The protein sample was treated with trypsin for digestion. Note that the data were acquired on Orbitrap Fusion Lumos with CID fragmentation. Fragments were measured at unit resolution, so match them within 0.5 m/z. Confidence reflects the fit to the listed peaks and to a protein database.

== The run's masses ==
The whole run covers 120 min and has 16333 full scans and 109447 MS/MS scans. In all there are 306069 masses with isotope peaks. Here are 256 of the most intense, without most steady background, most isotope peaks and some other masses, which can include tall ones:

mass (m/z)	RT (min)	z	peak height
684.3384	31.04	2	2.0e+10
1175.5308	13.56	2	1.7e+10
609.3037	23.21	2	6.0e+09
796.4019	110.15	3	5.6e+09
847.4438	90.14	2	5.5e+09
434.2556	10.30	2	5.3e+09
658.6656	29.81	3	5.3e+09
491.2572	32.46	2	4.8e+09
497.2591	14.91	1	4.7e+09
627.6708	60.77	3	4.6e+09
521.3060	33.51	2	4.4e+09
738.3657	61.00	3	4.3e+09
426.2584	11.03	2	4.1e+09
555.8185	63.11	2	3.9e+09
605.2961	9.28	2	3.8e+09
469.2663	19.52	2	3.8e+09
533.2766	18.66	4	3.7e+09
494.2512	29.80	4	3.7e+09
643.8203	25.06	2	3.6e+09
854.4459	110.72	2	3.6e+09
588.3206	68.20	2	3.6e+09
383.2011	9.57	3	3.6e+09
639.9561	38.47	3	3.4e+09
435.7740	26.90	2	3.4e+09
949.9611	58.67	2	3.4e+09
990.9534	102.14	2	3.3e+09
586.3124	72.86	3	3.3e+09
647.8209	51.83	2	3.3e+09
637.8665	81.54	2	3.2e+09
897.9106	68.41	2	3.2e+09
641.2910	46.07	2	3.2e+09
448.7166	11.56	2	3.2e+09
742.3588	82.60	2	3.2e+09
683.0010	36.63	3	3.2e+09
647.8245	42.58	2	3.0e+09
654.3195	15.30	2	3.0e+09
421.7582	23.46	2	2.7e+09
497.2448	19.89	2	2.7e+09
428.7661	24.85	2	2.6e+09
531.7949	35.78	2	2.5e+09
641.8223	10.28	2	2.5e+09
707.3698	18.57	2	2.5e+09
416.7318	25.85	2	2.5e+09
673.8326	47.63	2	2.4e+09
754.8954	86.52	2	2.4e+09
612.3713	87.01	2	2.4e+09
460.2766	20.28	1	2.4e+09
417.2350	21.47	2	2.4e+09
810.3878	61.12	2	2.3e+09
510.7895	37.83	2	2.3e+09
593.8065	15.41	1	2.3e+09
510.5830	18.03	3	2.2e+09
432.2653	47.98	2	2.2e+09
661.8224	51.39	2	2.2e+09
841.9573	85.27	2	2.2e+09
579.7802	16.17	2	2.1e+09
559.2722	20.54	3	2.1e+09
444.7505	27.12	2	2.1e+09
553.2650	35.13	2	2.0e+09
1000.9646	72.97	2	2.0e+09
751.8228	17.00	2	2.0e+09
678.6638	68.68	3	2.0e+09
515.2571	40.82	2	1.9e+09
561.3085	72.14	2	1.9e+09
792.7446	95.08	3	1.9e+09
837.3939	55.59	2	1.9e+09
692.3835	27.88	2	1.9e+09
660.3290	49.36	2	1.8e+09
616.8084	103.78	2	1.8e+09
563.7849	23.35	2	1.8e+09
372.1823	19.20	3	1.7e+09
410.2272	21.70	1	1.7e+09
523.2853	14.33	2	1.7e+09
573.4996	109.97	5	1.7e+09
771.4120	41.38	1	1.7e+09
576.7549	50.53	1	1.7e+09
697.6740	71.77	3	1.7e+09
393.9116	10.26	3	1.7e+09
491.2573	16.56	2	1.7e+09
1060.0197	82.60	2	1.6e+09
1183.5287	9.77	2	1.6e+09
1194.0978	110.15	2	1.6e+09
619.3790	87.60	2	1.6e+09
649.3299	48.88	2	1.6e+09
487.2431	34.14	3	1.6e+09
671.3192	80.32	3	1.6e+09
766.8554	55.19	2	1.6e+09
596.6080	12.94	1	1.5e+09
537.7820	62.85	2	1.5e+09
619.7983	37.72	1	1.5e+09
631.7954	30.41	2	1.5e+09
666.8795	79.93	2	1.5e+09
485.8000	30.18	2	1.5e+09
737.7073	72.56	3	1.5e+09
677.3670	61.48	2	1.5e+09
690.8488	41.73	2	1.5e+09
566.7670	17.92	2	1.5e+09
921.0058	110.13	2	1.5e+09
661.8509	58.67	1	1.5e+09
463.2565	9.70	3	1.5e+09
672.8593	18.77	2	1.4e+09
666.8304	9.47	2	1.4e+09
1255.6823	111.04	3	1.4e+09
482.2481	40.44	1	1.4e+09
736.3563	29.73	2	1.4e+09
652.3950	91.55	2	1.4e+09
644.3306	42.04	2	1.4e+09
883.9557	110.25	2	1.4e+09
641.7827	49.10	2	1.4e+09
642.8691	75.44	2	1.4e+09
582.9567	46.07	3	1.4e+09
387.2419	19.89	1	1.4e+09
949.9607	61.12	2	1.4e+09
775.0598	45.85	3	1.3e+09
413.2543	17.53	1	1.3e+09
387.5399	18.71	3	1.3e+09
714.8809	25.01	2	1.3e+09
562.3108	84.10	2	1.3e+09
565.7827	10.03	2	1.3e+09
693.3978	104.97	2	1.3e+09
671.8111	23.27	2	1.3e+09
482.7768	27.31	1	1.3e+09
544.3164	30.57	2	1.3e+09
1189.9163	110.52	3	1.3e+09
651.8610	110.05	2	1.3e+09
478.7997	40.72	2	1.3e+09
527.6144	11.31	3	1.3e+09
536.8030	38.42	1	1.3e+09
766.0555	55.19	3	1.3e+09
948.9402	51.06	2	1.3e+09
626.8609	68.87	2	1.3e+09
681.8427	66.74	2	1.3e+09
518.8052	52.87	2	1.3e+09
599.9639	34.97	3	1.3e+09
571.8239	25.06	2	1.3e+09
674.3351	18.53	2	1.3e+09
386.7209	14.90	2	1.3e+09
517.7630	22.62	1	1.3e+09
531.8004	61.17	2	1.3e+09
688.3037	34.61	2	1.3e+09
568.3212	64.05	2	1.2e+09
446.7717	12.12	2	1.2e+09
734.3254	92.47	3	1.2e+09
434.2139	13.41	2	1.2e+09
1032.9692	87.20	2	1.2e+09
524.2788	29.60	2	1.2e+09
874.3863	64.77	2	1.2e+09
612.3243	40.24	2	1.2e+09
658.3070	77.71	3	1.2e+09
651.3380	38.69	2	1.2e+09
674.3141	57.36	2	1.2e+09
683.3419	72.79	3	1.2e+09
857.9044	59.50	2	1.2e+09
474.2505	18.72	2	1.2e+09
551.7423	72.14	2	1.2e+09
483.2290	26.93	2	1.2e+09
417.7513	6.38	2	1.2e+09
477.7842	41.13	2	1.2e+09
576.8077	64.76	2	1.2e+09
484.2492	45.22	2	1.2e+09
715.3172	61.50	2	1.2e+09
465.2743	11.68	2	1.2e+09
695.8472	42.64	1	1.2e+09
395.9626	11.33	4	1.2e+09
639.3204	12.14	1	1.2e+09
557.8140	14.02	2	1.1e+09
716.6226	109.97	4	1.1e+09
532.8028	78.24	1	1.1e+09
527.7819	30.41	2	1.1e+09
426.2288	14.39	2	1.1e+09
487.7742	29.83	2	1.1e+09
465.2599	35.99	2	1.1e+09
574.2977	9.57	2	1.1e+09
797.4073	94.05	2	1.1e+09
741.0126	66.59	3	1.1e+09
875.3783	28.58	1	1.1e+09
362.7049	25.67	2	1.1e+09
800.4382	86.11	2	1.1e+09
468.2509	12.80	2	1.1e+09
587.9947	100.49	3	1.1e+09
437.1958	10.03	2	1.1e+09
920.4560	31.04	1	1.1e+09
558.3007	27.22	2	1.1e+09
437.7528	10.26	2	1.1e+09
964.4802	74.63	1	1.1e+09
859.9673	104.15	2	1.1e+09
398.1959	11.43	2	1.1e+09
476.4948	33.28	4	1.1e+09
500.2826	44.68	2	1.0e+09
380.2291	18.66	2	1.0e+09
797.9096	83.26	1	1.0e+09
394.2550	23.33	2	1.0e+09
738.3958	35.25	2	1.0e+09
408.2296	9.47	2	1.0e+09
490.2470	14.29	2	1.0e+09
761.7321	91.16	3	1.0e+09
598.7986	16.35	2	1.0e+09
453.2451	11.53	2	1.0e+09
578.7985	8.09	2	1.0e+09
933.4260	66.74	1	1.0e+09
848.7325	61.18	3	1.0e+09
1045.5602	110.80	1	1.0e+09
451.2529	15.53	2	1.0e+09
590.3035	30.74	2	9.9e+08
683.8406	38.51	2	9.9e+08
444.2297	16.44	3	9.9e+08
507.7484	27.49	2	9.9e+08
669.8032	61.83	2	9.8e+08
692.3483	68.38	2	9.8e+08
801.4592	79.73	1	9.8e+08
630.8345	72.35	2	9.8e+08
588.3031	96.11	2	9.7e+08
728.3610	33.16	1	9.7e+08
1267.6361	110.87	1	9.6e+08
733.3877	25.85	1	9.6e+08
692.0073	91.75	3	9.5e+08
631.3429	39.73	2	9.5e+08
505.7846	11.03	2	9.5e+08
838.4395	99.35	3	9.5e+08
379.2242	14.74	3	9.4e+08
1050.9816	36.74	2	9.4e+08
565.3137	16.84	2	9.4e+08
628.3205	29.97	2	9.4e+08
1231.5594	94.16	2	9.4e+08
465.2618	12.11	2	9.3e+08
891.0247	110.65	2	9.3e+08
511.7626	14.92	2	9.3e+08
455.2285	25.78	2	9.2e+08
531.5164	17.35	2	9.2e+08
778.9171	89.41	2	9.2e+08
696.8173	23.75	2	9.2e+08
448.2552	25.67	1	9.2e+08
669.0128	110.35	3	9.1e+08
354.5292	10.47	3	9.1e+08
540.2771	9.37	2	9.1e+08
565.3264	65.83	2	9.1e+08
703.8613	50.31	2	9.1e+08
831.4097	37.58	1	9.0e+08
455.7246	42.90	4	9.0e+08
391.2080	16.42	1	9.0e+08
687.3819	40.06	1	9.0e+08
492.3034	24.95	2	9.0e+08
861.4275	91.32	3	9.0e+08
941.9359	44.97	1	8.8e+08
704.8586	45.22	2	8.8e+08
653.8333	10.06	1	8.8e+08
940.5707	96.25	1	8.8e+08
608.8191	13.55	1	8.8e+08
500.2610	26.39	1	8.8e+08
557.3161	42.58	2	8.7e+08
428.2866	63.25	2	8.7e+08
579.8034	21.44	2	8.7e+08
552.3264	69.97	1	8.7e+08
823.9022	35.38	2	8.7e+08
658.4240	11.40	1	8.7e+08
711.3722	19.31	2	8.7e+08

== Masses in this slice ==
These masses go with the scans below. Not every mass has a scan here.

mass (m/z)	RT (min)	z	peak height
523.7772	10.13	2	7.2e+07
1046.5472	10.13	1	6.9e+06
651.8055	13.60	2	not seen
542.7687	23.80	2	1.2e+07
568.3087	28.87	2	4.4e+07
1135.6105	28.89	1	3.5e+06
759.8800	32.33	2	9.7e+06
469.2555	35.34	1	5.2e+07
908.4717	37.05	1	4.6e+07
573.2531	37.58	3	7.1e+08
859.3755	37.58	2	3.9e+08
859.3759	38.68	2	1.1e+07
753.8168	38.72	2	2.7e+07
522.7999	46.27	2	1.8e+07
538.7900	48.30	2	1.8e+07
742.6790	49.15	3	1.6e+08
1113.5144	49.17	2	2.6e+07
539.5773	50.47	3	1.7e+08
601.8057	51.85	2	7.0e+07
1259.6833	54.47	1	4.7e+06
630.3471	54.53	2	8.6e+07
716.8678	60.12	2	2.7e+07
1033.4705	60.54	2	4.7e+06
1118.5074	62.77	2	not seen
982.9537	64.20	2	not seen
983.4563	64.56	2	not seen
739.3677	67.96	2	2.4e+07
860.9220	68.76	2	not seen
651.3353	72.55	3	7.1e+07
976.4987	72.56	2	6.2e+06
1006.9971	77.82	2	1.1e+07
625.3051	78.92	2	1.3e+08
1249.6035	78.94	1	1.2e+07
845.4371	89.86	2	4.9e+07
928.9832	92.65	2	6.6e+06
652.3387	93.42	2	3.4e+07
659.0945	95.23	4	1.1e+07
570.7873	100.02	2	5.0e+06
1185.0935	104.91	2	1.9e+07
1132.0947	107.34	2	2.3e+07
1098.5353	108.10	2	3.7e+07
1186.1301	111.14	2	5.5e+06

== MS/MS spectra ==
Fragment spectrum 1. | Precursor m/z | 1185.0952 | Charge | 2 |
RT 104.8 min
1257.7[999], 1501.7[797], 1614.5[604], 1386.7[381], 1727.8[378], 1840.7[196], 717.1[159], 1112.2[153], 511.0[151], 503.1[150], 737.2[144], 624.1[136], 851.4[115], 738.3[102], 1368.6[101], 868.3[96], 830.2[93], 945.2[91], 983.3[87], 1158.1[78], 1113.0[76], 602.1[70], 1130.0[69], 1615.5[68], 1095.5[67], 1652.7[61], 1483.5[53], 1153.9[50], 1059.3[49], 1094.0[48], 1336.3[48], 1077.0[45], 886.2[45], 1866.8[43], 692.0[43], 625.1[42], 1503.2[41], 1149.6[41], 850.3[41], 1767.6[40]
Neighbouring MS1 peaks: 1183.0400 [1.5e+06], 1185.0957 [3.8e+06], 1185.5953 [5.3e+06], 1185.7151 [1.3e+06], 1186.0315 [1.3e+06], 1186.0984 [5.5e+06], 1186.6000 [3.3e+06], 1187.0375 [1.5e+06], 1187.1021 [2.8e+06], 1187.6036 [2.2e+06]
First choice: EEGNVLLLDEPTNDIDVNTLR, 99%
Annotation: [(503.1, "y4"), (511.0, "b5-H2O"), (602.1, "y5"), (624.1, "b6-H2O"), (717.1, "y6"), (737.2, "b7-H2O"), (830.2, "y7"), (850.3, "b8-H2O"), (851.4, "b8-NH3"), (868.3, "b8"), (945.2, "y8"), (983.3, "b9"), (1059.3, "y9"), (1095.5, "b10-NH3"), (1112.2, "b10"), (1257.7, "y11"), (1368.6, "y12-H2O"), (1386.7, "y12"), (1483.5, "y13-H2O"), (1501.7, "y13"), (1614.5, "y14"), (1615.5, "y14 13C"), (1652.7, "b15"), (1727.8, "y15"), (1767.6, "b16"), (1840.7, "y16"), (1866.8, "b17")]

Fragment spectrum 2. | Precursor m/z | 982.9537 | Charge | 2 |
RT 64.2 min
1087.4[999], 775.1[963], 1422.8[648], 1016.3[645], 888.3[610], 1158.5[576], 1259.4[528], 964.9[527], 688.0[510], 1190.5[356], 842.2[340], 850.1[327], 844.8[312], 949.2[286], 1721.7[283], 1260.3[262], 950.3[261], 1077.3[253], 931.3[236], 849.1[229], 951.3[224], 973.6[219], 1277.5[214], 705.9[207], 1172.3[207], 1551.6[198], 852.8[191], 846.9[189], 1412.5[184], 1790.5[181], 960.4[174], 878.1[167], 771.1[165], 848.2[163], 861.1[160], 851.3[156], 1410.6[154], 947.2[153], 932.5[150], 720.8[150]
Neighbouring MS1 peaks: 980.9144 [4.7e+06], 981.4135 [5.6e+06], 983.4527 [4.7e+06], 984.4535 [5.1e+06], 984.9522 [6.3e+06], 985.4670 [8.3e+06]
First choice: ENGLEYTAAQISC[+125.0477]ANGAK, 99%
Annotation: [(688.0, "y6"), (775.1, "y7"), (861.1, "b8-NH3 or y16²⁺"), (878.1, "b8"), (888.3, "y8"), (931.3, "b9-H2O"), (932.5, "b9-H2O 13C"), (949.2, "b9"), (973.6, "precursor-H2O²⁺"), (1016.3, "y9"), (1077.3, "b10"), (1087.4, "y10"), (1158.5, "y11"), (1172.3, "b11-H2O"), (1190.5, "b11"), (1259.4, "y12"), (1260.3, "y12 13C"), (1277.5, "b12"), (1422.8, "y13"), (1551.6, "y14"), (1721.7, "y16")]

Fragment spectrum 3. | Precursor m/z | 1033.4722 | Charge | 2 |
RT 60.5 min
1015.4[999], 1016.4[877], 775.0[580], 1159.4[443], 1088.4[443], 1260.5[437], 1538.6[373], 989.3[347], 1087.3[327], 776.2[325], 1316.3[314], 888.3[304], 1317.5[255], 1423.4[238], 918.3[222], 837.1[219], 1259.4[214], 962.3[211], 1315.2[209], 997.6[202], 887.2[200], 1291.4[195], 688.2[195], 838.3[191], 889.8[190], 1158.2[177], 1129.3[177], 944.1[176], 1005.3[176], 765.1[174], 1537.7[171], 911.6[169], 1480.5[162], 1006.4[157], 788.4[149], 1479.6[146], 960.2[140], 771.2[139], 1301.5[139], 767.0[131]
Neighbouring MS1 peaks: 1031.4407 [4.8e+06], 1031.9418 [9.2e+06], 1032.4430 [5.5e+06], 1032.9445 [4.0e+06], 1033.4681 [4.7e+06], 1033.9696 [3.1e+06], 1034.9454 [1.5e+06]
First choice: NENGLDYTAAQISC[+125.0477]ANGAK with an M+1 precursor, 90%
Annotation: [(688.2, "y6"), (888.3, "y8"), (911.6, "y17²⁺"), (960.2, "b9-H2O"), (1016.4, "y9"), (1087.3, "y10"), (1159.4, "b11-H2O"), (1259.4, "y12"), (1537.7, "y14")]

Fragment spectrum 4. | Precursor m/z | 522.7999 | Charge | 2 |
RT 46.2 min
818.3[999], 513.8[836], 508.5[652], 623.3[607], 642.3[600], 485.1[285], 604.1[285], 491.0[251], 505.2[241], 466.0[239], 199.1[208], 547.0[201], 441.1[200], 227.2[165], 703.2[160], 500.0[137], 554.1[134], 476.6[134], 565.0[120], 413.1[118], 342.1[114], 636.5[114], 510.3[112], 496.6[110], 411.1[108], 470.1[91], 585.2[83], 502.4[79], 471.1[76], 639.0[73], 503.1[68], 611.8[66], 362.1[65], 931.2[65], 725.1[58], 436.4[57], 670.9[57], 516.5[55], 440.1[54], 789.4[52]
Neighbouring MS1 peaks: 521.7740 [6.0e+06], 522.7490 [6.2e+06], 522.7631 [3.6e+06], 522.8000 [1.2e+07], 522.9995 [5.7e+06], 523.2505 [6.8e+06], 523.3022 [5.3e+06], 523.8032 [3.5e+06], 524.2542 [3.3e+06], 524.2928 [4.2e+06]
First choice: LLDVLEQSK, 99%
Annotation: [(199.1, "a2"), (227.2, "b2"), (342.1, "b3"), (362.1, "y3"), (413.1, "a4"), (441.1, "b4"), (491.0, "y4"), (513.8, "precursor-H2O²⁺"), (554.1, "b5"), (604.1, "y5"), (703.2, "y6"), (818.3, "y7"), (931.2, "y8")]

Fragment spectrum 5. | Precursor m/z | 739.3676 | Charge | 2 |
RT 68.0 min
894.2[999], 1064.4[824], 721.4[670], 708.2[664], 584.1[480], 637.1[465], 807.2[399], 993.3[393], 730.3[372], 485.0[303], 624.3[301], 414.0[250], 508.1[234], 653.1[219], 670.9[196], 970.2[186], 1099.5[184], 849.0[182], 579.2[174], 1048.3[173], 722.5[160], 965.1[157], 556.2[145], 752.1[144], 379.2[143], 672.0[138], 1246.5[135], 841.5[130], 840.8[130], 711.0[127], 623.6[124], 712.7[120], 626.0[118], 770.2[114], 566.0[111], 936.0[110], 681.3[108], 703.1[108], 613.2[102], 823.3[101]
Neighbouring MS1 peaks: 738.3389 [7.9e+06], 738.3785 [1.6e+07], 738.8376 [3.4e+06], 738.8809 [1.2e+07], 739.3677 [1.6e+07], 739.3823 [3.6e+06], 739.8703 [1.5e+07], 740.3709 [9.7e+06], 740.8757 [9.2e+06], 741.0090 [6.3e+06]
First choice: AGDAVAVSVAEEFGR, 99%
Annotation: [(414.0, "b5"), (485.0, "b6"), (508.1, "y4"), (584.1, "b7"), (637.1, "y5"), (653.1, "b8-H2O"), (708.2, "y6"), (730.3, "precursor-H2O²⁺"), (770.2, "b9"), (807.2, "y7"), (823.3, "b10-H2O"), (894.2, "y8"), (970.2, "b11"), (993.3, "y9"), (1064.4, "y10"), (1099.5, "b12"), (1246.5, "b13")]

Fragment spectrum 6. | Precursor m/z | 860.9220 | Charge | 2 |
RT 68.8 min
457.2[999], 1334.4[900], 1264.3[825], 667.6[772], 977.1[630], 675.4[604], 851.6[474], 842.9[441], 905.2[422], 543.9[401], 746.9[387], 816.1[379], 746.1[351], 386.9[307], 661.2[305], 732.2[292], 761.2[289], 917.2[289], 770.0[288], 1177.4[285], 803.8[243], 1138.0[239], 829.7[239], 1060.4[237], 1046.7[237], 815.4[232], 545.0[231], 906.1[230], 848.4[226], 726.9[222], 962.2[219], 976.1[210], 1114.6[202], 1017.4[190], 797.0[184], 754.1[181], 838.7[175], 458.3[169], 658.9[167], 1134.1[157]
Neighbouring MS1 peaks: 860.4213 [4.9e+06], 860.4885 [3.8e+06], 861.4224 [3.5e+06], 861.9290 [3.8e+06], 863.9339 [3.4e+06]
First choice: SAVEPFIATEMSPANR with an M+1 precursor, 99%
Annotation: [(386.9, "b4"), (457.2, "y4"), (458.3, "y4 13C"), (543.9, "y5"), (667.6, "y12²⁺"), (675.4, "y6"), (732.2, "y13²⁺"), (815.4, "b8"), (851.6, "precursor-H2O²⁺"), (905.2, "y8"), (906.1, "y8 13C"), (976.1, "y9")]

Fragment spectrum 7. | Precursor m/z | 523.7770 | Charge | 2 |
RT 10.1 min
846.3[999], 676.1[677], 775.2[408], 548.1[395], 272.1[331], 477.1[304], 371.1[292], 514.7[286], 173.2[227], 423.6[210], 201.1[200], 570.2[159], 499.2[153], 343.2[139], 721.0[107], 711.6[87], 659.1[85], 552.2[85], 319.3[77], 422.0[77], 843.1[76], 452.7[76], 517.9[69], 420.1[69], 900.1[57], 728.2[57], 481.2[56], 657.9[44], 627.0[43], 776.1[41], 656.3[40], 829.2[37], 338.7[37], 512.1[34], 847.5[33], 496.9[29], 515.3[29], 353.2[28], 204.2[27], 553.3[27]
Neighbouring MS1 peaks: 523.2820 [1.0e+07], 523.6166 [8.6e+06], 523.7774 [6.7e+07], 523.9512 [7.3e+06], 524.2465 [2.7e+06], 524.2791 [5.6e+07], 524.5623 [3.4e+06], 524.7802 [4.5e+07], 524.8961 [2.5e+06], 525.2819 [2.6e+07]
First choice: SLAVQAGTDGK, 99%
Annotation: [(201.1, "b2"), (272.1, "b3"), (338.7, "y7²⁺"), (343.2, "a4"), (353.2, "b4-H2O"), (371.1, "b4"), (420.1, "y4"), (423.6, "y9²⁺"), (477.1, "y5"), (481.2, "b5-H2O"), (499.2, "b5"), (514.7, "precursor-H2O²⁺"), (548.1, "y6"), (552.2, "b6-H2O"), (570.2, "b6"), (659.1, "y7-NH3"), (676.1, "y7"), (728.2, "b8"), (775.2, "y8"), (776.1, "y8 13C"), (829.2, "y9-NH3"), (846.3, "y9")]

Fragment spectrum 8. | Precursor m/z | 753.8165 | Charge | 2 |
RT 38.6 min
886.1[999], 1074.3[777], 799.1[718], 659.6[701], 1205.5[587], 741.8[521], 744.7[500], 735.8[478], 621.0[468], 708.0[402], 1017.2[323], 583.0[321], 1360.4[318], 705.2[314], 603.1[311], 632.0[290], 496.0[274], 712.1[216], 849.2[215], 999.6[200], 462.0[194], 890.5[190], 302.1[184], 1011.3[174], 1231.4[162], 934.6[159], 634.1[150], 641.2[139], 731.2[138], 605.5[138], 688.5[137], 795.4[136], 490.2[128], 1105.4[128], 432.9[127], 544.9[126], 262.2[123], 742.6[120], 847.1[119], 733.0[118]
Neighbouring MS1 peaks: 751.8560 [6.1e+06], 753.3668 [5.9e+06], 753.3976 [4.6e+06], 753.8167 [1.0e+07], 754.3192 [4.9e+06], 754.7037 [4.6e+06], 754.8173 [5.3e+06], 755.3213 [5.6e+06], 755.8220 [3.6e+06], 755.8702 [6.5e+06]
First choice: GMIMGMSSESGYEK, 99%
Annotation: [(302.1, "b3"), (432.9, "b4"), (462.0, "a5"), (490.2, "b5"), (496.0, "y4"), (583.0, "y5"), (603.1, "y11²⁺ or b6-H2O"), (621.0, "b6"), (659.6, "y12²⁺"), (708.0, "b7"), (712.1, "y6"), (744.7, "precursor-H2O²⁺"), (799.1, "y7"), (886.1, "y8"), (1011.3, "b10"), (1017.2, "y9"), (1074.3, "y10"), (1205.5, "y11"), (1231.4, "b12"), (1360.4, "b13")]

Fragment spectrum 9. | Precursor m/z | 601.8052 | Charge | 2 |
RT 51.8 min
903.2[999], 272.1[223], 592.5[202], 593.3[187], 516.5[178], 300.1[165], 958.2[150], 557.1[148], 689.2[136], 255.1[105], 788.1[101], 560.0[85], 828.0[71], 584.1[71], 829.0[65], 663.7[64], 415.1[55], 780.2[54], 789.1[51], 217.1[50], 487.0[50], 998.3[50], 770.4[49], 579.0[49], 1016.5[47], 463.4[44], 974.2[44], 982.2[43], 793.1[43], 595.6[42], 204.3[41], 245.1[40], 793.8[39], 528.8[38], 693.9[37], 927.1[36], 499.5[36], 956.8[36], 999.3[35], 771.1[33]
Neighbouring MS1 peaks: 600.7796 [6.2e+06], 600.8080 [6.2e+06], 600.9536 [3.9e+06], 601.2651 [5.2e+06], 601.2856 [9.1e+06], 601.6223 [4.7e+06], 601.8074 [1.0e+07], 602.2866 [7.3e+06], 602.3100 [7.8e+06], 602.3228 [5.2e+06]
First choice: WIDVEENIGK, 90%
Annotation: [(272.1, "a2"), (300.1, "b2"), (415.1, "b3"), (560.0, "y5"), (592.5, "precursor-H2O²⁺"), (689.2, "y6"), (770.4, "y7-H2O"), (788.1, "y7"), (789.1, "y7 13C"), (903.2, "y8"), (982.2, "b8-NH3"), (998.3, "y9-H2O"), (1016.5, "y9")]

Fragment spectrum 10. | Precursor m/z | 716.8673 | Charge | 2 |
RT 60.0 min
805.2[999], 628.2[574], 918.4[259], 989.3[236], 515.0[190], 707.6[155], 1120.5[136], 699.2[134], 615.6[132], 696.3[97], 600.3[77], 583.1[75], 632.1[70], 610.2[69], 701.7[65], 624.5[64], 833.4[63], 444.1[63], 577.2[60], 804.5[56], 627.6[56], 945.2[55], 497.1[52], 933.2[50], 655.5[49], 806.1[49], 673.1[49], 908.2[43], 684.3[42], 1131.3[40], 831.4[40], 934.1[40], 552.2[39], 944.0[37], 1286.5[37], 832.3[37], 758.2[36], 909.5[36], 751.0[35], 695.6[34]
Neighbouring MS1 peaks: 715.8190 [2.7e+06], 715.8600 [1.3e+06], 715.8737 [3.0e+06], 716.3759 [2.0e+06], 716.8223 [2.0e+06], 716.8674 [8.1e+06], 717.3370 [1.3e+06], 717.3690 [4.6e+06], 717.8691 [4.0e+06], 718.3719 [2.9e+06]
First choice: ALGAMALPMSAGNTK, 99%
Annotation: [(444.1, "b5"), (497.1, "b6-H2O"), (515.0, "b6"), (577.2, "y6"), (600.3, "a7"), (610.2, "b7-H2O"), (615.6, "y13-H2O²⁺"), (628.2, "b7"), (707.6, "precursor-H2O²⁺"), (805.2, "y8"), (806.1, "y8 13C"), (918.4, "y9"), (989.3, "y10"), (1120.5, "y11"), (1286.5, "b14")]

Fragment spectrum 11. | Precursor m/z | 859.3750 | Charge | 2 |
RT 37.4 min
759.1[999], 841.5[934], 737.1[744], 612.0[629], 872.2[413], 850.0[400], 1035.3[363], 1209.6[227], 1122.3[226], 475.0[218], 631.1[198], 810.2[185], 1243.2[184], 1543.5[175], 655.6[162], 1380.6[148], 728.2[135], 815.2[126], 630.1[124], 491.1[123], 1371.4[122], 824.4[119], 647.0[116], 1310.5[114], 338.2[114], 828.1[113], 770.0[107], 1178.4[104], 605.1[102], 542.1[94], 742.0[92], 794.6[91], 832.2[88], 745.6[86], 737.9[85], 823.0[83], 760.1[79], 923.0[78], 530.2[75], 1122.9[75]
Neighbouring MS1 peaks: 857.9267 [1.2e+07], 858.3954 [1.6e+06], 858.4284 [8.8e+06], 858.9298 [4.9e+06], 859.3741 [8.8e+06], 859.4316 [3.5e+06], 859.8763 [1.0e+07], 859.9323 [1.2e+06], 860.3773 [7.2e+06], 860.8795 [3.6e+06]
First choice: EDYTSSYIFHQGDR, 99%
Annotation: [(475.0, "y4"), (491.1, "b4-H2O"), (605.1, "y10²⁺"), (612.0, "y5"), (655.6, "y11²⁺"), (728.2, "y12-H2O²⁺"), (737.1, "y12²⁺"), (742.0, "y6-NH3"), (759.1, "y6"), (760.1, "y6 13C"), (794.6, "y13²⁺"), (828.1, "b7-H2O"), (850.0, "precursor-H2O²⁺"), (872.2, "y7"), (1035.3, "y8"), (1122.3, "y9"), (1209.6, "y10"), (1243.2, "b10"), (1310.5, "y11"), (1371.4, "b11"), (1543.5, "b13")]

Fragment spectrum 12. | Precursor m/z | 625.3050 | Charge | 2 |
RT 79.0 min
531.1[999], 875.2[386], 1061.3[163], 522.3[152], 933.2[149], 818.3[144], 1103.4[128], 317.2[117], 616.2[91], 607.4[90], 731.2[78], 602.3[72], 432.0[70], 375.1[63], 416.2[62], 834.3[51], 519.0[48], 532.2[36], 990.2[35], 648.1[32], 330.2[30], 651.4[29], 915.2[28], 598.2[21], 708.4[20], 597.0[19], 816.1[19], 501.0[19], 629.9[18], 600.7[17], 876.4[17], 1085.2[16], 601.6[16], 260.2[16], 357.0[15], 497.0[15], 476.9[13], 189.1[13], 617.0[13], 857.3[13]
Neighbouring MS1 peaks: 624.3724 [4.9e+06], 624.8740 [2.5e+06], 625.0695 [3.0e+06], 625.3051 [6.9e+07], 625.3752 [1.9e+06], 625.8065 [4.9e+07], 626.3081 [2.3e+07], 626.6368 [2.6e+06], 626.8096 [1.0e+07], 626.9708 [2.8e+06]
First choice: GMWGSEWVGLK, 99%
Annotation: [(317.2, "y3"), (375.1, "b3"), (416.2, "y4"), (432.0, "b4"), (519.0, "b5"), (522.3, "y9-H2O²⁺"), (531.1, "y9²⁺"), (602.3, "y5"), (616.2, "precursor-H2O²⁺"), (648.1, "b6"), (731.2, "y6"), (818.3, "y7"), (834.3, "b7"), (875.2, "y8"), (876.4, "y8 13C"), (915.2, "b8-H2O"), (933.2, "b8"), (990.2, "b9"), (1061.3, "y9"), (1103.4, "b10")]

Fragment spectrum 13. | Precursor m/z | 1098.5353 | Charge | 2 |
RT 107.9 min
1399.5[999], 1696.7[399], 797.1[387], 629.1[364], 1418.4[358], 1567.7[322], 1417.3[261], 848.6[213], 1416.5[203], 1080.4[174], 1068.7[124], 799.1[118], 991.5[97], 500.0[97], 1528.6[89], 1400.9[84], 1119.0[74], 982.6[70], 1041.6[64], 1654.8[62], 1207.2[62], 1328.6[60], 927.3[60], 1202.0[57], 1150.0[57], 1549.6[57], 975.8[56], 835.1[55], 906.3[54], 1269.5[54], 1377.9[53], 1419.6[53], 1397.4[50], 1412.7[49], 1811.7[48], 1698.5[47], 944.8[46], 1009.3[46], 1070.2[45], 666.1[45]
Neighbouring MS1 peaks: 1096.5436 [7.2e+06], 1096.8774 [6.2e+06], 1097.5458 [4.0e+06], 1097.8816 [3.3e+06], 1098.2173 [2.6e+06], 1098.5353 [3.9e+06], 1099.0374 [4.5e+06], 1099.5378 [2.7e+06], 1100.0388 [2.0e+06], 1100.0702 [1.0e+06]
First choice: ITGLDPAEPC[+125.0477]FQGLPEEVR, 99%
Annotation: [(500.0, "b5"), (629.1, "y5"), (797.1, "b8"), (799.1, "y7"), (848.6, "y14²⁺"), (906.3, "y15²⁺"), (927.3, "y8"), (991.5, "y17²⁺"), (1269.5, "b11"), (1397.4, "b12"), (1399.5, "y11"), (1528.6, "y12"), (1549.6, "b14-H2O"), (1567.7, "b14"), (1696.7, "y14"), (1811.7, "y15")]

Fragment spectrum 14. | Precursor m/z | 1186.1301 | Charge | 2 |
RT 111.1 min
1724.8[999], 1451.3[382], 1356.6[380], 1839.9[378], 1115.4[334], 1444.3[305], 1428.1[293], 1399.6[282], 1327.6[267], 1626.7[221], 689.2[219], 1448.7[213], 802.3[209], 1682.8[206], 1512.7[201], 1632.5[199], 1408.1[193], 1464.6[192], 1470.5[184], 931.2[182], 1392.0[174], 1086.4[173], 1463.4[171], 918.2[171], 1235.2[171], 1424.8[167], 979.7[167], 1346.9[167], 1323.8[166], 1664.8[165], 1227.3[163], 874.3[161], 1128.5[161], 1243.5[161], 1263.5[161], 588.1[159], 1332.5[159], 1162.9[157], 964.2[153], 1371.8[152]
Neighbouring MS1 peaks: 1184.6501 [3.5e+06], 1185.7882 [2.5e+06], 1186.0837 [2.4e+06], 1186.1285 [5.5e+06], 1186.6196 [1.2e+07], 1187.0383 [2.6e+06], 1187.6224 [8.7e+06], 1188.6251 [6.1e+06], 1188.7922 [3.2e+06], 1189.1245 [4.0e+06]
First choice: GTFIIDPDGVIQALEITADGIGR, 99%
Annotation: [(588.1, "y6"), (689.2, "y7"), (802.3, "y8"), (931.2, "y9"), (1115.4, "y11"), (1128.5, "b11"), (1243.5, "y12"), (1327.6, "b13"), (1356.6, "y13"), (1512.7, "y15"), (1664.8, "b16-H2O"), (1682.8, "b16"), (1724.8, "y17"), (1839.9, "y18")]

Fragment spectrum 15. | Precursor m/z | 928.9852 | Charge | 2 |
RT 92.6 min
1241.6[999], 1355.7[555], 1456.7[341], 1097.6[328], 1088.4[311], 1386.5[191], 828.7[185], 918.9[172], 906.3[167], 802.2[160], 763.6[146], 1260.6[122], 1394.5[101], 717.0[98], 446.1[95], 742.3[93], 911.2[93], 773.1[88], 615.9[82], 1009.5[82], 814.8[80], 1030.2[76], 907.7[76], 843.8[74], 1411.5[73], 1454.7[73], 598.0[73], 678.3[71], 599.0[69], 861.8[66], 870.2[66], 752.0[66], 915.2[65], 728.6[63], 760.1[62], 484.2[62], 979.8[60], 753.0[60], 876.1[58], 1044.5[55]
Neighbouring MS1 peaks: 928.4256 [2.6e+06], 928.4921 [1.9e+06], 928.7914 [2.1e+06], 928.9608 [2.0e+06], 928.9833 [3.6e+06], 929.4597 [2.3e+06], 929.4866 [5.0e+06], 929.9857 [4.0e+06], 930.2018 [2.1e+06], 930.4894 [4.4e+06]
First choice: SLSDVNPNDIENISVLK, 99%
Annotation: [(446.1, "y4"), (484.2, "b5-H2O"), (598.0, "b6-H2O"), (615.9, "b6"), (678.3, "y12²⁺"), (802.2, "y7"), (828.7, "y15²⁺"), (915.2, "y8"), (1241.6, "y11"), (1355.7, "y12"), (1394.5, "b13-NH3"), (1411.5, "b13"), (1454.7, "y13")]

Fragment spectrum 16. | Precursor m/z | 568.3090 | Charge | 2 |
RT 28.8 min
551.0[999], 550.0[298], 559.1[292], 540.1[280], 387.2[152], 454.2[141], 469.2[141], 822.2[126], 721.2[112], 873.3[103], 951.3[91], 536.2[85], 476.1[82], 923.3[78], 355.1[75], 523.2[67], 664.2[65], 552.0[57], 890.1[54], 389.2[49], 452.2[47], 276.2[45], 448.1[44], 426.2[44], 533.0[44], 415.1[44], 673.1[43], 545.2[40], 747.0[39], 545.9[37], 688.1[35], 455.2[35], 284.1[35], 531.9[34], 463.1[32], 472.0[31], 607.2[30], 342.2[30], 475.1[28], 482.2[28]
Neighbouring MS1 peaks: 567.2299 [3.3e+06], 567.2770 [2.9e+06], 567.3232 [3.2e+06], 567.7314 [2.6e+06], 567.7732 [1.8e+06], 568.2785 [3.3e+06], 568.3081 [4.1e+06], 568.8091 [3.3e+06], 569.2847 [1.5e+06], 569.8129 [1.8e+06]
First choice: IAETGGAFITR, 99%
Annotation: [(387.2, "a4"), (389.2, "y3"), (415.1, "b4"), (454.2, "b5-H2O"), (455.2, "b5-H2O 13C"), (472.0, "b5"), (476.1, "y9²⁺"), (536.2, "y4"), (559.1, "precursor-H2O²⁺"), (607.2, "y5"), (664.2, "y6"), (721.2, "y7"), (822.2, "y8"), (951.3, "y9")]

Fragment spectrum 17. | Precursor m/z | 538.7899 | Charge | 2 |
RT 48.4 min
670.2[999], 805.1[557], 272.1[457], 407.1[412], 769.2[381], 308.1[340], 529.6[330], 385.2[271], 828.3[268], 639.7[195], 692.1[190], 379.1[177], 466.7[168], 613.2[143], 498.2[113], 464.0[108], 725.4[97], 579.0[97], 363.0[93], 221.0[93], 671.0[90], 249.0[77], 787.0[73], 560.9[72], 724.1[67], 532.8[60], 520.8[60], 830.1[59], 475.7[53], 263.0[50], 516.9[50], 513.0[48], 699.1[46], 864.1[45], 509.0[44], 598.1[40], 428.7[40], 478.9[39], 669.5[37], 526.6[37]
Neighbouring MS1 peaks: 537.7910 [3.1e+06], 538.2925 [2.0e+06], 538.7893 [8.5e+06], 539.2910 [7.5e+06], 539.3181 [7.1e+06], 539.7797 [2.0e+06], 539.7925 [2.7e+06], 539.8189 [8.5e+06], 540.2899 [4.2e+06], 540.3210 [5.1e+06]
First choice: SGYVGN[+0.9840]IIPR, 99%
Annotation: [(272.1, "y2"), (308.1, "b3"), (379.1, "a4"), (385.2, "y3"), (407.1, "b4"), (464.0, "b5"), (466.7, "y8²⁺"), (498.2, "y4"), (529.6, "precursor-H2O²⁺"), (560.9, "b6-H2O"), (579.0, "b6"), (613.2, "y5"), (670.2, "y6"), (671.0, "y6 13C"), (692.1, "b7"), (769.2, "y7"), (805.1, "b8")]

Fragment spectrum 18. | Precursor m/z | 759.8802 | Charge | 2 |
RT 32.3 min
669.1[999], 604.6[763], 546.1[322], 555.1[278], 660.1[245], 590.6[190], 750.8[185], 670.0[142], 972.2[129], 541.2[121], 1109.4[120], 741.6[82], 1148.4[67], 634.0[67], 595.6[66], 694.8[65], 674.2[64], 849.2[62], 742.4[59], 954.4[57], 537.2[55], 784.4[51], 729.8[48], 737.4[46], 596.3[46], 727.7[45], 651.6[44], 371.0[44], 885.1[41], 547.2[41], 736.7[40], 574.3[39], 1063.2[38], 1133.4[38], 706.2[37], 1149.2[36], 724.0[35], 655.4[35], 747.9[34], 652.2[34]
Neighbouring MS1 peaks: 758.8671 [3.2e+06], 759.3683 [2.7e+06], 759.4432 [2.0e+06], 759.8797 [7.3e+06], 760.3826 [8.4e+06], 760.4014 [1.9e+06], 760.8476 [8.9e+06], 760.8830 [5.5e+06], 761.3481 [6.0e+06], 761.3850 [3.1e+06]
First choice: ERGITINTSHVEY, 99%
Annotation: [(546.1, "b10-H2O²⁺"), (555.1, "b10²⁺"), (604.6, "b11²⁺"), (634.0, "y5"), (652.2, "b6-H2O"), (660.1, "b12-H2O²⁺"), (669.1, "b12²⁺"), (750.8, "precursor-H2O²⁺"), (784.4, "b7"), (849.2, "y7"), (885.1, "b8"), (954.4, "b9-H2O"), (972.2, "b9"), (1063.2, "y9"), (1109.4, "b10")]

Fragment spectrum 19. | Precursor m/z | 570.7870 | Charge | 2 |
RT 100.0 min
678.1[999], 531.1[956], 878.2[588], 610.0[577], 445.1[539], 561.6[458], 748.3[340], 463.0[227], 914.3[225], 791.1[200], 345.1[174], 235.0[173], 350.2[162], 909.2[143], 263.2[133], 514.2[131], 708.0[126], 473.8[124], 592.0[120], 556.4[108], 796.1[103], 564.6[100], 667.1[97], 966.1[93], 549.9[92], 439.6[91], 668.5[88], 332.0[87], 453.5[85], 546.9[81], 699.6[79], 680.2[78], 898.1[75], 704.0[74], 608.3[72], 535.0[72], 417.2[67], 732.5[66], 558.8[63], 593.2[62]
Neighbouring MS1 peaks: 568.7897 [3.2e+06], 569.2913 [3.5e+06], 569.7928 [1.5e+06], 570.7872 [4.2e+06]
First choice: DFSLFGELGR, 99%
Annotation: [(235.0, "a2"), (332.0, "b3-H2O"), (345.1, "y3"), (439.6, "y8²⁺"), (445.1, "b4-H2O"), (463.0, "b4"), (514.2, "y5-NH3"), (531.1, "y5"), (561.6, "precursor-H2O²⁺"), (592.0, "b5-H2O"), (593.2, "b5-H2O 13C"), (610.0, "b5"), (667.1, "b6"), (678.1, "y6"), (791.1, "y7"), (796.1, "b7"), (878.2, "y8"), (909.2, "b8")]

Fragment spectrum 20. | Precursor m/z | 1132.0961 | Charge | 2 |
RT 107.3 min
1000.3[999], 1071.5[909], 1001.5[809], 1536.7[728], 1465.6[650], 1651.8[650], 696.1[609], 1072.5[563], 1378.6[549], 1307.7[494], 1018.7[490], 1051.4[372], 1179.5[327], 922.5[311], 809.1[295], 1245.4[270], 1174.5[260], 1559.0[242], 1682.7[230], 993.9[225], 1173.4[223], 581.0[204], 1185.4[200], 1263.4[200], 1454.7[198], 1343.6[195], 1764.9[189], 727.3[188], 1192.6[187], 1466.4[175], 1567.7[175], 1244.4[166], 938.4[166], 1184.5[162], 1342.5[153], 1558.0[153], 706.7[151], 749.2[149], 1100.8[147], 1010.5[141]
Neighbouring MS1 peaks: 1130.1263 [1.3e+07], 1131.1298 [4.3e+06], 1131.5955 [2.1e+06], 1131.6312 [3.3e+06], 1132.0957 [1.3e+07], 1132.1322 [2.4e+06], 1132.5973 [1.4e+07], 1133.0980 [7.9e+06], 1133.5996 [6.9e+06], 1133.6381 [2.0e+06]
First choice: LIGQSLDASAQQELIDSYLAK, 99%
Annotation: [(581.0, "y5"), (696.1, "y6"), (727.3, "b7"), (809.1, "y7"), (922.5, "y8"), (938.4, "b10-H2O"), (1018.7, "y19²⁺"), (1051.4, "y9"), (1179.5, "y10"), (1184.5, "a12"), (1307.7, "y11"), (1378.6, "y12"), (1454.7, "b14"), (1465.6, "y13"), (1536.7, "y14"), (1567.7, "b15"), (1651.8, "y15"), (1682.7, "b16"), (1764.9, "y16")]

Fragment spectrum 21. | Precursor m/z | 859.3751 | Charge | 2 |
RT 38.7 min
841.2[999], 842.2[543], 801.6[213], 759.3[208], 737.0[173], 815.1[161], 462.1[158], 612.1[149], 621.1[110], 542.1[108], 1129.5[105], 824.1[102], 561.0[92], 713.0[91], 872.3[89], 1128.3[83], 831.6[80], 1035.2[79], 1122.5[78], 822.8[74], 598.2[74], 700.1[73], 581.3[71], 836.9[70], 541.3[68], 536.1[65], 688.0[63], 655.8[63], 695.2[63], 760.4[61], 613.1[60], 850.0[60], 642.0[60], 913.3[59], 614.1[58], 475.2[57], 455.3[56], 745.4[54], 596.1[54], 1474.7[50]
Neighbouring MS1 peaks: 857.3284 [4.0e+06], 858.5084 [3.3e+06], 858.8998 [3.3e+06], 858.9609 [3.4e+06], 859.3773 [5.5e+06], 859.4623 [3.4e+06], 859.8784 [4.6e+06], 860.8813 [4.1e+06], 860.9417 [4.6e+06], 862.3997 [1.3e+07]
Same precursor as scan 11. Recurring here: scan 11's y4, y5, y6, y7, y8, y9, y11²⁺ and y12²⁺.
First choice: EDYTSSYIFHQGDR, 99%
Annotation: [(475.2, "y4"), (596.1, "b5"), (612.1, "y5"), (613.1, "y5 13C"), (655.8, "y11²⁺"), (737.0, "y12²⁺"), (759.3, "y6"), (760.4, "y6 13C"), (872.3, "y7"), (1035.2, "y8"), (1122.5, "y9")]

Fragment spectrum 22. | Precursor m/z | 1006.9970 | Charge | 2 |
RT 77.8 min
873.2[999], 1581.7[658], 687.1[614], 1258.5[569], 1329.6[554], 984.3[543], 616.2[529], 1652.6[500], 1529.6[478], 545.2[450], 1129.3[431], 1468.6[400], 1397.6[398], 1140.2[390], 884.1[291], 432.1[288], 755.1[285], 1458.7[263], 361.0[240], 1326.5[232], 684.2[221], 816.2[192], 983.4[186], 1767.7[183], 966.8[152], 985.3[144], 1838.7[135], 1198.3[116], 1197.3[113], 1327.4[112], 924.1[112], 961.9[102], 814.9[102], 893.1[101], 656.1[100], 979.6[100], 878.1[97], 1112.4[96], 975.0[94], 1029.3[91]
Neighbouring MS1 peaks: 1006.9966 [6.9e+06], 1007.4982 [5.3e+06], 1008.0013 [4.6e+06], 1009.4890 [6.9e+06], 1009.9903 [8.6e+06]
First choice: LEAAVAEAEQQGEAALADAR, 99%
Annotation: [(361.0, "y3"), (432.1, "y4"), (545.2, "y5"), (616.2, "y6"), (656.1, "a7 or y13-H2O²⁺"), (684.2, "b7"), (687.1, "y7"), (755.1, "b8"), (814.9, "y16²⁺"), (816.2, "y8"), (873.2, "y9"), (884.1, "b9"), (983.4, "y10-H2O"), (984.3, "y10-NH3 or a10"), (1112.4, "y11-NH3 or a11"), (1129.3, "y11"), (1140.2, "b11"), (1197.3, "b12"), (1258.5, "y12"), (1326.5, "b13"), (1327.4, "b13 13C"), (1329.6, "y13"), (1397.6, "b14"), (1458.7, "y14"), (1468.6, "b15"), (1529.6, "y15"), (1581.7, "b16"), (1652.6, "b17"), (1767.7, "b18"), (1838.7, "b19")]

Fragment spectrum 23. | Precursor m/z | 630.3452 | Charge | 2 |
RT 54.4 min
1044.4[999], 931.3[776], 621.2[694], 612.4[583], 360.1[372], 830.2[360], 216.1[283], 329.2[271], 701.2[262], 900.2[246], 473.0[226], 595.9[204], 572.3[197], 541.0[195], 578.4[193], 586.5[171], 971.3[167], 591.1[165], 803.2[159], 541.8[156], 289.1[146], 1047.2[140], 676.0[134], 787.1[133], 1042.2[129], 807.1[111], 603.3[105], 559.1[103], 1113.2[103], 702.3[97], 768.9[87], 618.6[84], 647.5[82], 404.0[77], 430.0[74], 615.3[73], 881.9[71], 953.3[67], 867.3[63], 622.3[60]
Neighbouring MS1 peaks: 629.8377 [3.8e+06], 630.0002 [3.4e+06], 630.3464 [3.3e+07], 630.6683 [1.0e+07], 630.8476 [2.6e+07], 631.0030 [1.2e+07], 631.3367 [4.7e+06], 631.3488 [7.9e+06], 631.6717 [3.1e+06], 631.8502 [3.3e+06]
First choice: SQLTEEVLAAAK, 99%
Annotation: [(216.1, "b2"), (289.1, "y3"), (329.2, "b3"), (360.1, "y4"), (430.0, "b4"), (473.0, "y5"), (541.0, "b5-H2O"), (559.1, "b5"), (572.3, "y6"), (621.2, "precursor-H2O²⁺"), (701.2, "y7"), (702.3, "y7 13C"), (787.1, "b7"), (830.2, "y8"), (900.2, "b8"), (931.3, "y9"), (953.3, "b9-H2O"), (971.3, "b9"), (1042.2, "b10"), (1044.4, "y10"), (1113.2, "b11")]

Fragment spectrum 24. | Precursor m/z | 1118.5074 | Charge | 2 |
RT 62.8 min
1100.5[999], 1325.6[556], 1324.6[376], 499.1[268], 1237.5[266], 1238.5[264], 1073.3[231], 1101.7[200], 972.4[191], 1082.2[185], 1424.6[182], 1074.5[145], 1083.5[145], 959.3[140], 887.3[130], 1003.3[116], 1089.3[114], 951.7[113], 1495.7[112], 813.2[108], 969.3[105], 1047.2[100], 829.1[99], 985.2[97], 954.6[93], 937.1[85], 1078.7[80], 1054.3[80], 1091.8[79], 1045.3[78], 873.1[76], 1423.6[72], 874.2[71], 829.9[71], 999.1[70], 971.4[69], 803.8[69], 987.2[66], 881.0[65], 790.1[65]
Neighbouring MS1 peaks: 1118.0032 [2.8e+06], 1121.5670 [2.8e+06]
First choice: FWEDYAVSPEHATQTYYK with an M+1 precursor, 98%
Annotation: [(887.3, "y15²⁺"), (951.7, "y16²⁺"), (1237.5, "y10"), (1324.6, "y11"), (1423.6, "y12")]

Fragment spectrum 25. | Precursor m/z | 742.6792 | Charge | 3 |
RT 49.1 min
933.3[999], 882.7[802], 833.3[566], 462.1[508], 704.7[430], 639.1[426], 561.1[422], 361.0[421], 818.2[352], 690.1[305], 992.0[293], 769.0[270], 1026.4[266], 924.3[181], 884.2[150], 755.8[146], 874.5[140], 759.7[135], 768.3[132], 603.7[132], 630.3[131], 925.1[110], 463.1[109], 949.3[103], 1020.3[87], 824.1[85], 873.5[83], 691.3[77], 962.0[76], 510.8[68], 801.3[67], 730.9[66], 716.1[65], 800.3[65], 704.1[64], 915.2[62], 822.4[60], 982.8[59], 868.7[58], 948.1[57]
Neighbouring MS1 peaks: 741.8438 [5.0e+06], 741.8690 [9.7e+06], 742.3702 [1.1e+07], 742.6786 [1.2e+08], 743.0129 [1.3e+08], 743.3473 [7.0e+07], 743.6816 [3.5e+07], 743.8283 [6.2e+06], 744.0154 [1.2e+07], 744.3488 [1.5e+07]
First choice: GWSQTRPTYEAMQEVTGER, 99%
Annotation: [(361.0, "y3"), (462.1, "y4"), (463.1, "y4 13C"), (510.8, "y9²⁺"), (561.1, "y5"), (603.7, "b10²⁺"), (630.3, "b11-H2O²⁺"), (639.1, "b11²⁺"), (690.1, "y6"), (704.7, "b12²⁺"), (716.1, "b6"), (755.8, "y13²⁺"), (759.7, "b13-H2O²⁺"), (769.0, "b13²⁺"), (800.3, "y7-H2O"), (801.3, "y7-NH3"), (818.2, "y7"), (824.1, "b14-H2O²⁺"), (833.3, "b14²⁺"), (882.7, "b15²⁺"), (884.2, "y15²⁺"), (924.3, "b16-H2O²⁺"), (933.3, "b16²⁺"), (948.1, "y16²⁺"), (949.3, "y8"), (962.0, "b17²⁺"), (982.8, "y17-H2O²⁺"), (992.0, "y17²⁺"), (1020.3, "y9"), (1026.4, "b18²⁺")]

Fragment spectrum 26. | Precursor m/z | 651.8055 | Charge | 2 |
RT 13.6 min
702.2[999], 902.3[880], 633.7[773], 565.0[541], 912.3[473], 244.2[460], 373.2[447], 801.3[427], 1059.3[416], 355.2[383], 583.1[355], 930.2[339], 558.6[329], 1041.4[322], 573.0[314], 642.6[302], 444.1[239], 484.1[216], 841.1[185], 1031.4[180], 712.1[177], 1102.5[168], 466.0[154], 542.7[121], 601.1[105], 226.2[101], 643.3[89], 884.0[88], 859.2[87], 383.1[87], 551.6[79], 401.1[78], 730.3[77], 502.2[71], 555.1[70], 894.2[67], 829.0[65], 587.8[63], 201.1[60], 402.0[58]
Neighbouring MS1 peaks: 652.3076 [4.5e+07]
First choice: EAAETVEEAEPK, 99%
Annotation: [(201.1, "b2"), (226.2, "y2-H2O"), (244.2, "y2"), (373.2, "y3"), (383.1, "b4-H2O"), (444.1, "y4"), (484.1, "b5-H2O"), (502.2, "b5"), (542.7, "y10-H2O²⁺"), (551.6, "y10²⁺"), (555.1, "y5-H2O"), (573.0, "y5"), (583.1, "b6-H2O"), (601.1, "b6"), (642.6, "precursor-H2O²⁺"), (702.2, "y6"), (712.1, "b7-H2O"), (730.3, "b7"), (801.3, "y7"), (841.1, "b8-H2O"), (859.2, "b8"), (902.3, "y8"), (912.3, "b9-H2O"), (930.2, "b9"), (1031.4, "y9"), (1041.4, "b10-H2O"), (1059.3, "b10"), (1102.5, "y10")]

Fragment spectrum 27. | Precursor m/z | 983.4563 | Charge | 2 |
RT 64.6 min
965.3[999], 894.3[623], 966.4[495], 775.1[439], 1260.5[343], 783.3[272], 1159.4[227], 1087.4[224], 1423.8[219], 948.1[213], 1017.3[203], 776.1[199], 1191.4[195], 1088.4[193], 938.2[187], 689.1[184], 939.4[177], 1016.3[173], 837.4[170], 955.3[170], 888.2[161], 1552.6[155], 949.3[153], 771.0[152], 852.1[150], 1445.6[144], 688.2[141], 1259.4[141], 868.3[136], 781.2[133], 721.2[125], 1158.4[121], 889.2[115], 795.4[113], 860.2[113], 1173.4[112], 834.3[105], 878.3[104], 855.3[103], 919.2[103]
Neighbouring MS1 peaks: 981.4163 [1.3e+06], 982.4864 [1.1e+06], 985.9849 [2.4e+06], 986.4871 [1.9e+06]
First choice: ENGLEYTAAQISC[+125.0477]ANGAK with an M+1 precursor, 75% or ENGLEYTAAQISC[+125.0477]AN[+0.9840]GAK, 10% or another sequence or form, 15%
Annotation (best match): [(688.2, "y6 or b6-H2O"), (689.1, "b6-NH3"), (775.1, "y7"), (776.1, "y7 13C"), (860.2, "b8-H2O"), (878.3, "b8"), (888.2, "y8"), (889.2, "y8 13C"), (1016.3, "y9"), (1087.4, "y10"), (1088.4, "y10 13C"), (1158.4, "y11"), (1173.4, "b11-NH3"), (1259.4, "y12 or b12-H2O"), (1260.5, "b12-NH3")]

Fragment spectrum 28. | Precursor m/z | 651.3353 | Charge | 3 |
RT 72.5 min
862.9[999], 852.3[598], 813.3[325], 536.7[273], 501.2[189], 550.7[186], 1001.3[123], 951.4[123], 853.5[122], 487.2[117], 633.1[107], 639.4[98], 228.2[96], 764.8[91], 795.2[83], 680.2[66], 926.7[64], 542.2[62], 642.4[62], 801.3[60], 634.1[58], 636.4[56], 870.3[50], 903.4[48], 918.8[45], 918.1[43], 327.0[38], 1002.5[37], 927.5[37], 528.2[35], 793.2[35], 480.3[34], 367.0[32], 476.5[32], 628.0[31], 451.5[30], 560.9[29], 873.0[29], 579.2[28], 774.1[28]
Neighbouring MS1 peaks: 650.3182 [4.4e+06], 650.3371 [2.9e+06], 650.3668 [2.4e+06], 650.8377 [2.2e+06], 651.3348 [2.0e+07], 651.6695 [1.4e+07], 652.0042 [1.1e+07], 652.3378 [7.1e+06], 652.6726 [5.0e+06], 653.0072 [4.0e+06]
First choice: VQVPHYNYVGDSILGYK, 99%
Annotation: [(228.2, "b2"), (327.0, "b3"), (367.0, "y3"), (480.3, "y4"), (501.2, "b8²⁺"), (536.7, "y14-H2O³⁺"), (550.7, "b9²⁺"), (579.2, "b10²⁺"), (764.8, "y13²⁺"), (793.2, "b14²⁺"), (795.2, "y7"), (813.3, "y14²⁺"), (852.3, "y8"), (862.9, "y15²⁺"), (903.4, "b16²⁺"), (951.4, "y9"), (1001.3, "b8"), (1002.5, "b8 13C")]

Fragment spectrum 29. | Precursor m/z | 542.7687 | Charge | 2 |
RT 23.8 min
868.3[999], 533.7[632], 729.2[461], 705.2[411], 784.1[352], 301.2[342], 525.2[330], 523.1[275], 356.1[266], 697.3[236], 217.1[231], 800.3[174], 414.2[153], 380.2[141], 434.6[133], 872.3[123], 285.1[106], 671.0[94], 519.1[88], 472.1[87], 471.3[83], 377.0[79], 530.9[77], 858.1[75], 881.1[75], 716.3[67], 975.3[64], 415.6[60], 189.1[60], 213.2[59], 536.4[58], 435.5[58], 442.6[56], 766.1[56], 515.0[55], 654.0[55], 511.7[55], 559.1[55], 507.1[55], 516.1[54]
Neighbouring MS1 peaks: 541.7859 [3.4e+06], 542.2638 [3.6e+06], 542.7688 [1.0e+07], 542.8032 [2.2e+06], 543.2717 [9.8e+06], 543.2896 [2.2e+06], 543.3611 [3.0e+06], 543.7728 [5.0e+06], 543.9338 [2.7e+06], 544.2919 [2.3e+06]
First choice: SEYYQLPGK, 99%
Annotation: [(189.1, "a2"), (217.1, "b2"), (301.2, "y3"), (380.2, "b3"), (414.2, "y4"), (434.6, "y7²⁺"), (515.0, "a4"), (525.2, "b4-H2O or y5-NH3"), (533.7, "precursor-H2O²⁺"), (654.0, "b5-NH3"), (671.0, "b5"), (705.2, "y6"), (766.1, "b6-H2O"), (784.1, "b6"), (868.3, "y7"), (881.1, "b7")]

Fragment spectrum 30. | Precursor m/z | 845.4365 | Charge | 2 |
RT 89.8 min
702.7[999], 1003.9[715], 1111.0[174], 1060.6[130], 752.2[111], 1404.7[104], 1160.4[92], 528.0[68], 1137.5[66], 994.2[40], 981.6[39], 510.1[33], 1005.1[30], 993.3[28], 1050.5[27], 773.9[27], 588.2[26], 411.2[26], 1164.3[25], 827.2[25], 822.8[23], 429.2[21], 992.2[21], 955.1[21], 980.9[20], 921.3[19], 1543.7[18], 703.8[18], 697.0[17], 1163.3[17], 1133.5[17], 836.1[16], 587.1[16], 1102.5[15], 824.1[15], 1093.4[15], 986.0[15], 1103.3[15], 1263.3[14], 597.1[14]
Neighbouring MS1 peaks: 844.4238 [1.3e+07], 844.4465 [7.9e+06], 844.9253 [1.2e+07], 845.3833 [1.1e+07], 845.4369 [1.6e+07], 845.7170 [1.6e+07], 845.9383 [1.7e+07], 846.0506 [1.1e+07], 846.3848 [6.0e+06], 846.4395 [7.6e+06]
First choice: SVVPGLSEADFQEIAK, 99%
Annotation: [(588.2, "y5"), (702.7, "y13²⁺"), (752.2, "y14²⁺"), (1050.5, "y9"), (1137.5, "y10"), (1404.7, "y13")]

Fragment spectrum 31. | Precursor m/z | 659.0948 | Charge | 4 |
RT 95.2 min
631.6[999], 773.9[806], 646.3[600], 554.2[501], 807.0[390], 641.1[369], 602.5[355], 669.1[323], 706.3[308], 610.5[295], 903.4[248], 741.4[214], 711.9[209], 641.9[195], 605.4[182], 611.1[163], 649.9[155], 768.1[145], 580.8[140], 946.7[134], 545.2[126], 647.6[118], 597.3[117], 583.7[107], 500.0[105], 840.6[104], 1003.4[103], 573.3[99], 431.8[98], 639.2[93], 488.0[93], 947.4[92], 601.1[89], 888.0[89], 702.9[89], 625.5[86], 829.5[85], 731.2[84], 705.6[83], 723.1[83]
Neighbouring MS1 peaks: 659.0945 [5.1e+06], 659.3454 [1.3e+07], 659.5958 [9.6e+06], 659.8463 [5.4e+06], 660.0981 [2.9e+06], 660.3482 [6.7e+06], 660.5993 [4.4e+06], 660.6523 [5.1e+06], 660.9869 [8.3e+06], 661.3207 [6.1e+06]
First choice: ITVWQISGDGDGLAIGGNHFIHAVR, 99%
Annotation: [(554.2, "y10²⁺"), (646.3, "y12²⁺"), (702.9, "y13²⁺"), (741.4, "b6"), (807.0, "y23³⁺"), (903.4, "y18²⁺"), (946.7, "b19²⁺"), (947.4, "y19²⁺"), (1003.4, "y20²⁺")]

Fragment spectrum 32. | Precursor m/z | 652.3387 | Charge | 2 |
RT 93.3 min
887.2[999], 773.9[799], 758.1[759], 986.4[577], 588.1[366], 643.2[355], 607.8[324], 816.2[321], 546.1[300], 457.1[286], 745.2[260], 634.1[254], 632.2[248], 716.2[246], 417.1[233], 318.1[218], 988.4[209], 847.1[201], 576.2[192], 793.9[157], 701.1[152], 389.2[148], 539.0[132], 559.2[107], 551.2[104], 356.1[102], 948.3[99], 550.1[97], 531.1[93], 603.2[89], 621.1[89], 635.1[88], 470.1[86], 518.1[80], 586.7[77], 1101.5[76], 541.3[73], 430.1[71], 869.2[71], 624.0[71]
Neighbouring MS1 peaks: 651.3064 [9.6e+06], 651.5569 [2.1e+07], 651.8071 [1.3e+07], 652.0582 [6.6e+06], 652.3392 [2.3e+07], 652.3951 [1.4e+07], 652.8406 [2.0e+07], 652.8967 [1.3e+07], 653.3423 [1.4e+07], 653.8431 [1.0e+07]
First choice: FGILDGLMTTVH, 99%
Annotation: [(318.1, "b3"), (356.1, "y3"), (457.1, "y4"), (518.1, "a5"), (541.3, "y10-H2O²⁺"), (546.1, "b5"), (550.1, "y10²⁺"), (588.1, "y5"), (603.2, "b6"), (643.2, "precursor-H2O²⁺"), (701.1, "y6"), (716.2, "b7"), (758.1, "y7"), (847.1, "b8"), (948.3, "b9"), (986.4, "y9")]

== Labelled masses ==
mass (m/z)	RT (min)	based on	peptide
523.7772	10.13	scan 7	SLAVQAGTDGK
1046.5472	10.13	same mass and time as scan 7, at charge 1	SLAVQAGTDGK
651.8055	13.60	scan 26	EAAETVEEAEPK
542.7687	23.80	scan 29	SEYYQLPGK
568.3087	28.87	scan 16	IAETGGAFITR
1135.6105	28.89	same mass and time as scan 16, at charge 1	IAETGGAFITR
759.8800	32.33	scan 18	ERGITINTSHVEY
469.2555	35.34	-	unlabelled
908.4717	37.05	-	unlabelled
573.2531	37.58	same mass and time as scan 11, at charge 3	EDYTSSYIFHQGDR
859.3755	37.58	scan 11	EDYTSSYIFHQGDR
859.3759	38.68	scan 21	EDYTSSYIFHQGDR
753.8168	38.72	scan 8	GMIMGMSSESGYEK
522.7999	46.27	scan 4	LLDVLEQSK
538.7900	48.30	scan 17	SGYVGN[+0.9840]IIPR
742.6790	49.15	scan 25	GWSQTRPTYEAMQEVTGER
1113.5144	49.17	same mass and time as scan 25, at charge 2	GWSQTRPTYEAMQEVTGER
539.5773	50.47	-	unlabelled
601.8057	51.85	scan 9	WIDVEENIGK
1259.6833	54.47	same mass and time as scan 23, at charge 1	SQLTEEVLAAAK
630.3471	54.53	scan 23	SQLTEEVLAAAK
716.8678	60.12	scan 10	ALGAMALPMSAGNTK
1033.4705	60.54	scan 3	NENGLDYTAAQISC[+125.0477]ANGAK with an M+1 precursor
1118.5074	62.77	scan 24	FWEDYAVSPEHATQTYYK with an M+1 precursor
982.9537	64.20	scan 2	ENGLEYTAAQISC[+125.0477]ANGAK
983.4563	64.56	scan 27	ENGLEYTAAQISC[+125.0477]ANGAK with an M+1 precursor (uncertain)
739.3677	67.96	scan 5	AGDAVAVSVAEEFGR
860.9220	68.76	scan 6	SAVEPFIATEMSPANR with an M+1 precursor
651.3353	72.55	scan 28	VQVPHYNYVGDSILGYK
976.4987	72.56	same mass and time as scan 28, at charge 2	VQVPHYNYVGDSILGYK
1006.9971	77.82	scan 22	LEAAVAEAEQQGEAALADAR
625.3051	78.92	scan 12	GMWGSEWVGLK
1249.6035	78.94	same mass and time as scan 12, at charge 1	GMWGSEWVGLK
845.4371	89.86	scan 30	SVVPGLSEADFQEIAK
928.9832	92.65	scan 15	SLSDVNPNDIENISVLK
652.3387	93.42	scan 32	FGILDGLMTTVH
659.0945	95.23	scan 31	ITVWQISGDGDGLAIGGNHFIHAVR
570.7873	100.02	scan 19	DFSLFGELGR
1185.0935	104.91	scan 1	EEGNVLLLDEPTNDIDVNTLR
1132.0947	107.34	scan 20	LIGQSLDASAQQELIDSYLAK
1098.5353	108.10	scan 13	ITGLDPAEPC[+125.0477]FQGLPEEVR
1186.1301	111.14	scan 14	GTFIIDPDGVIQALEITADGIGR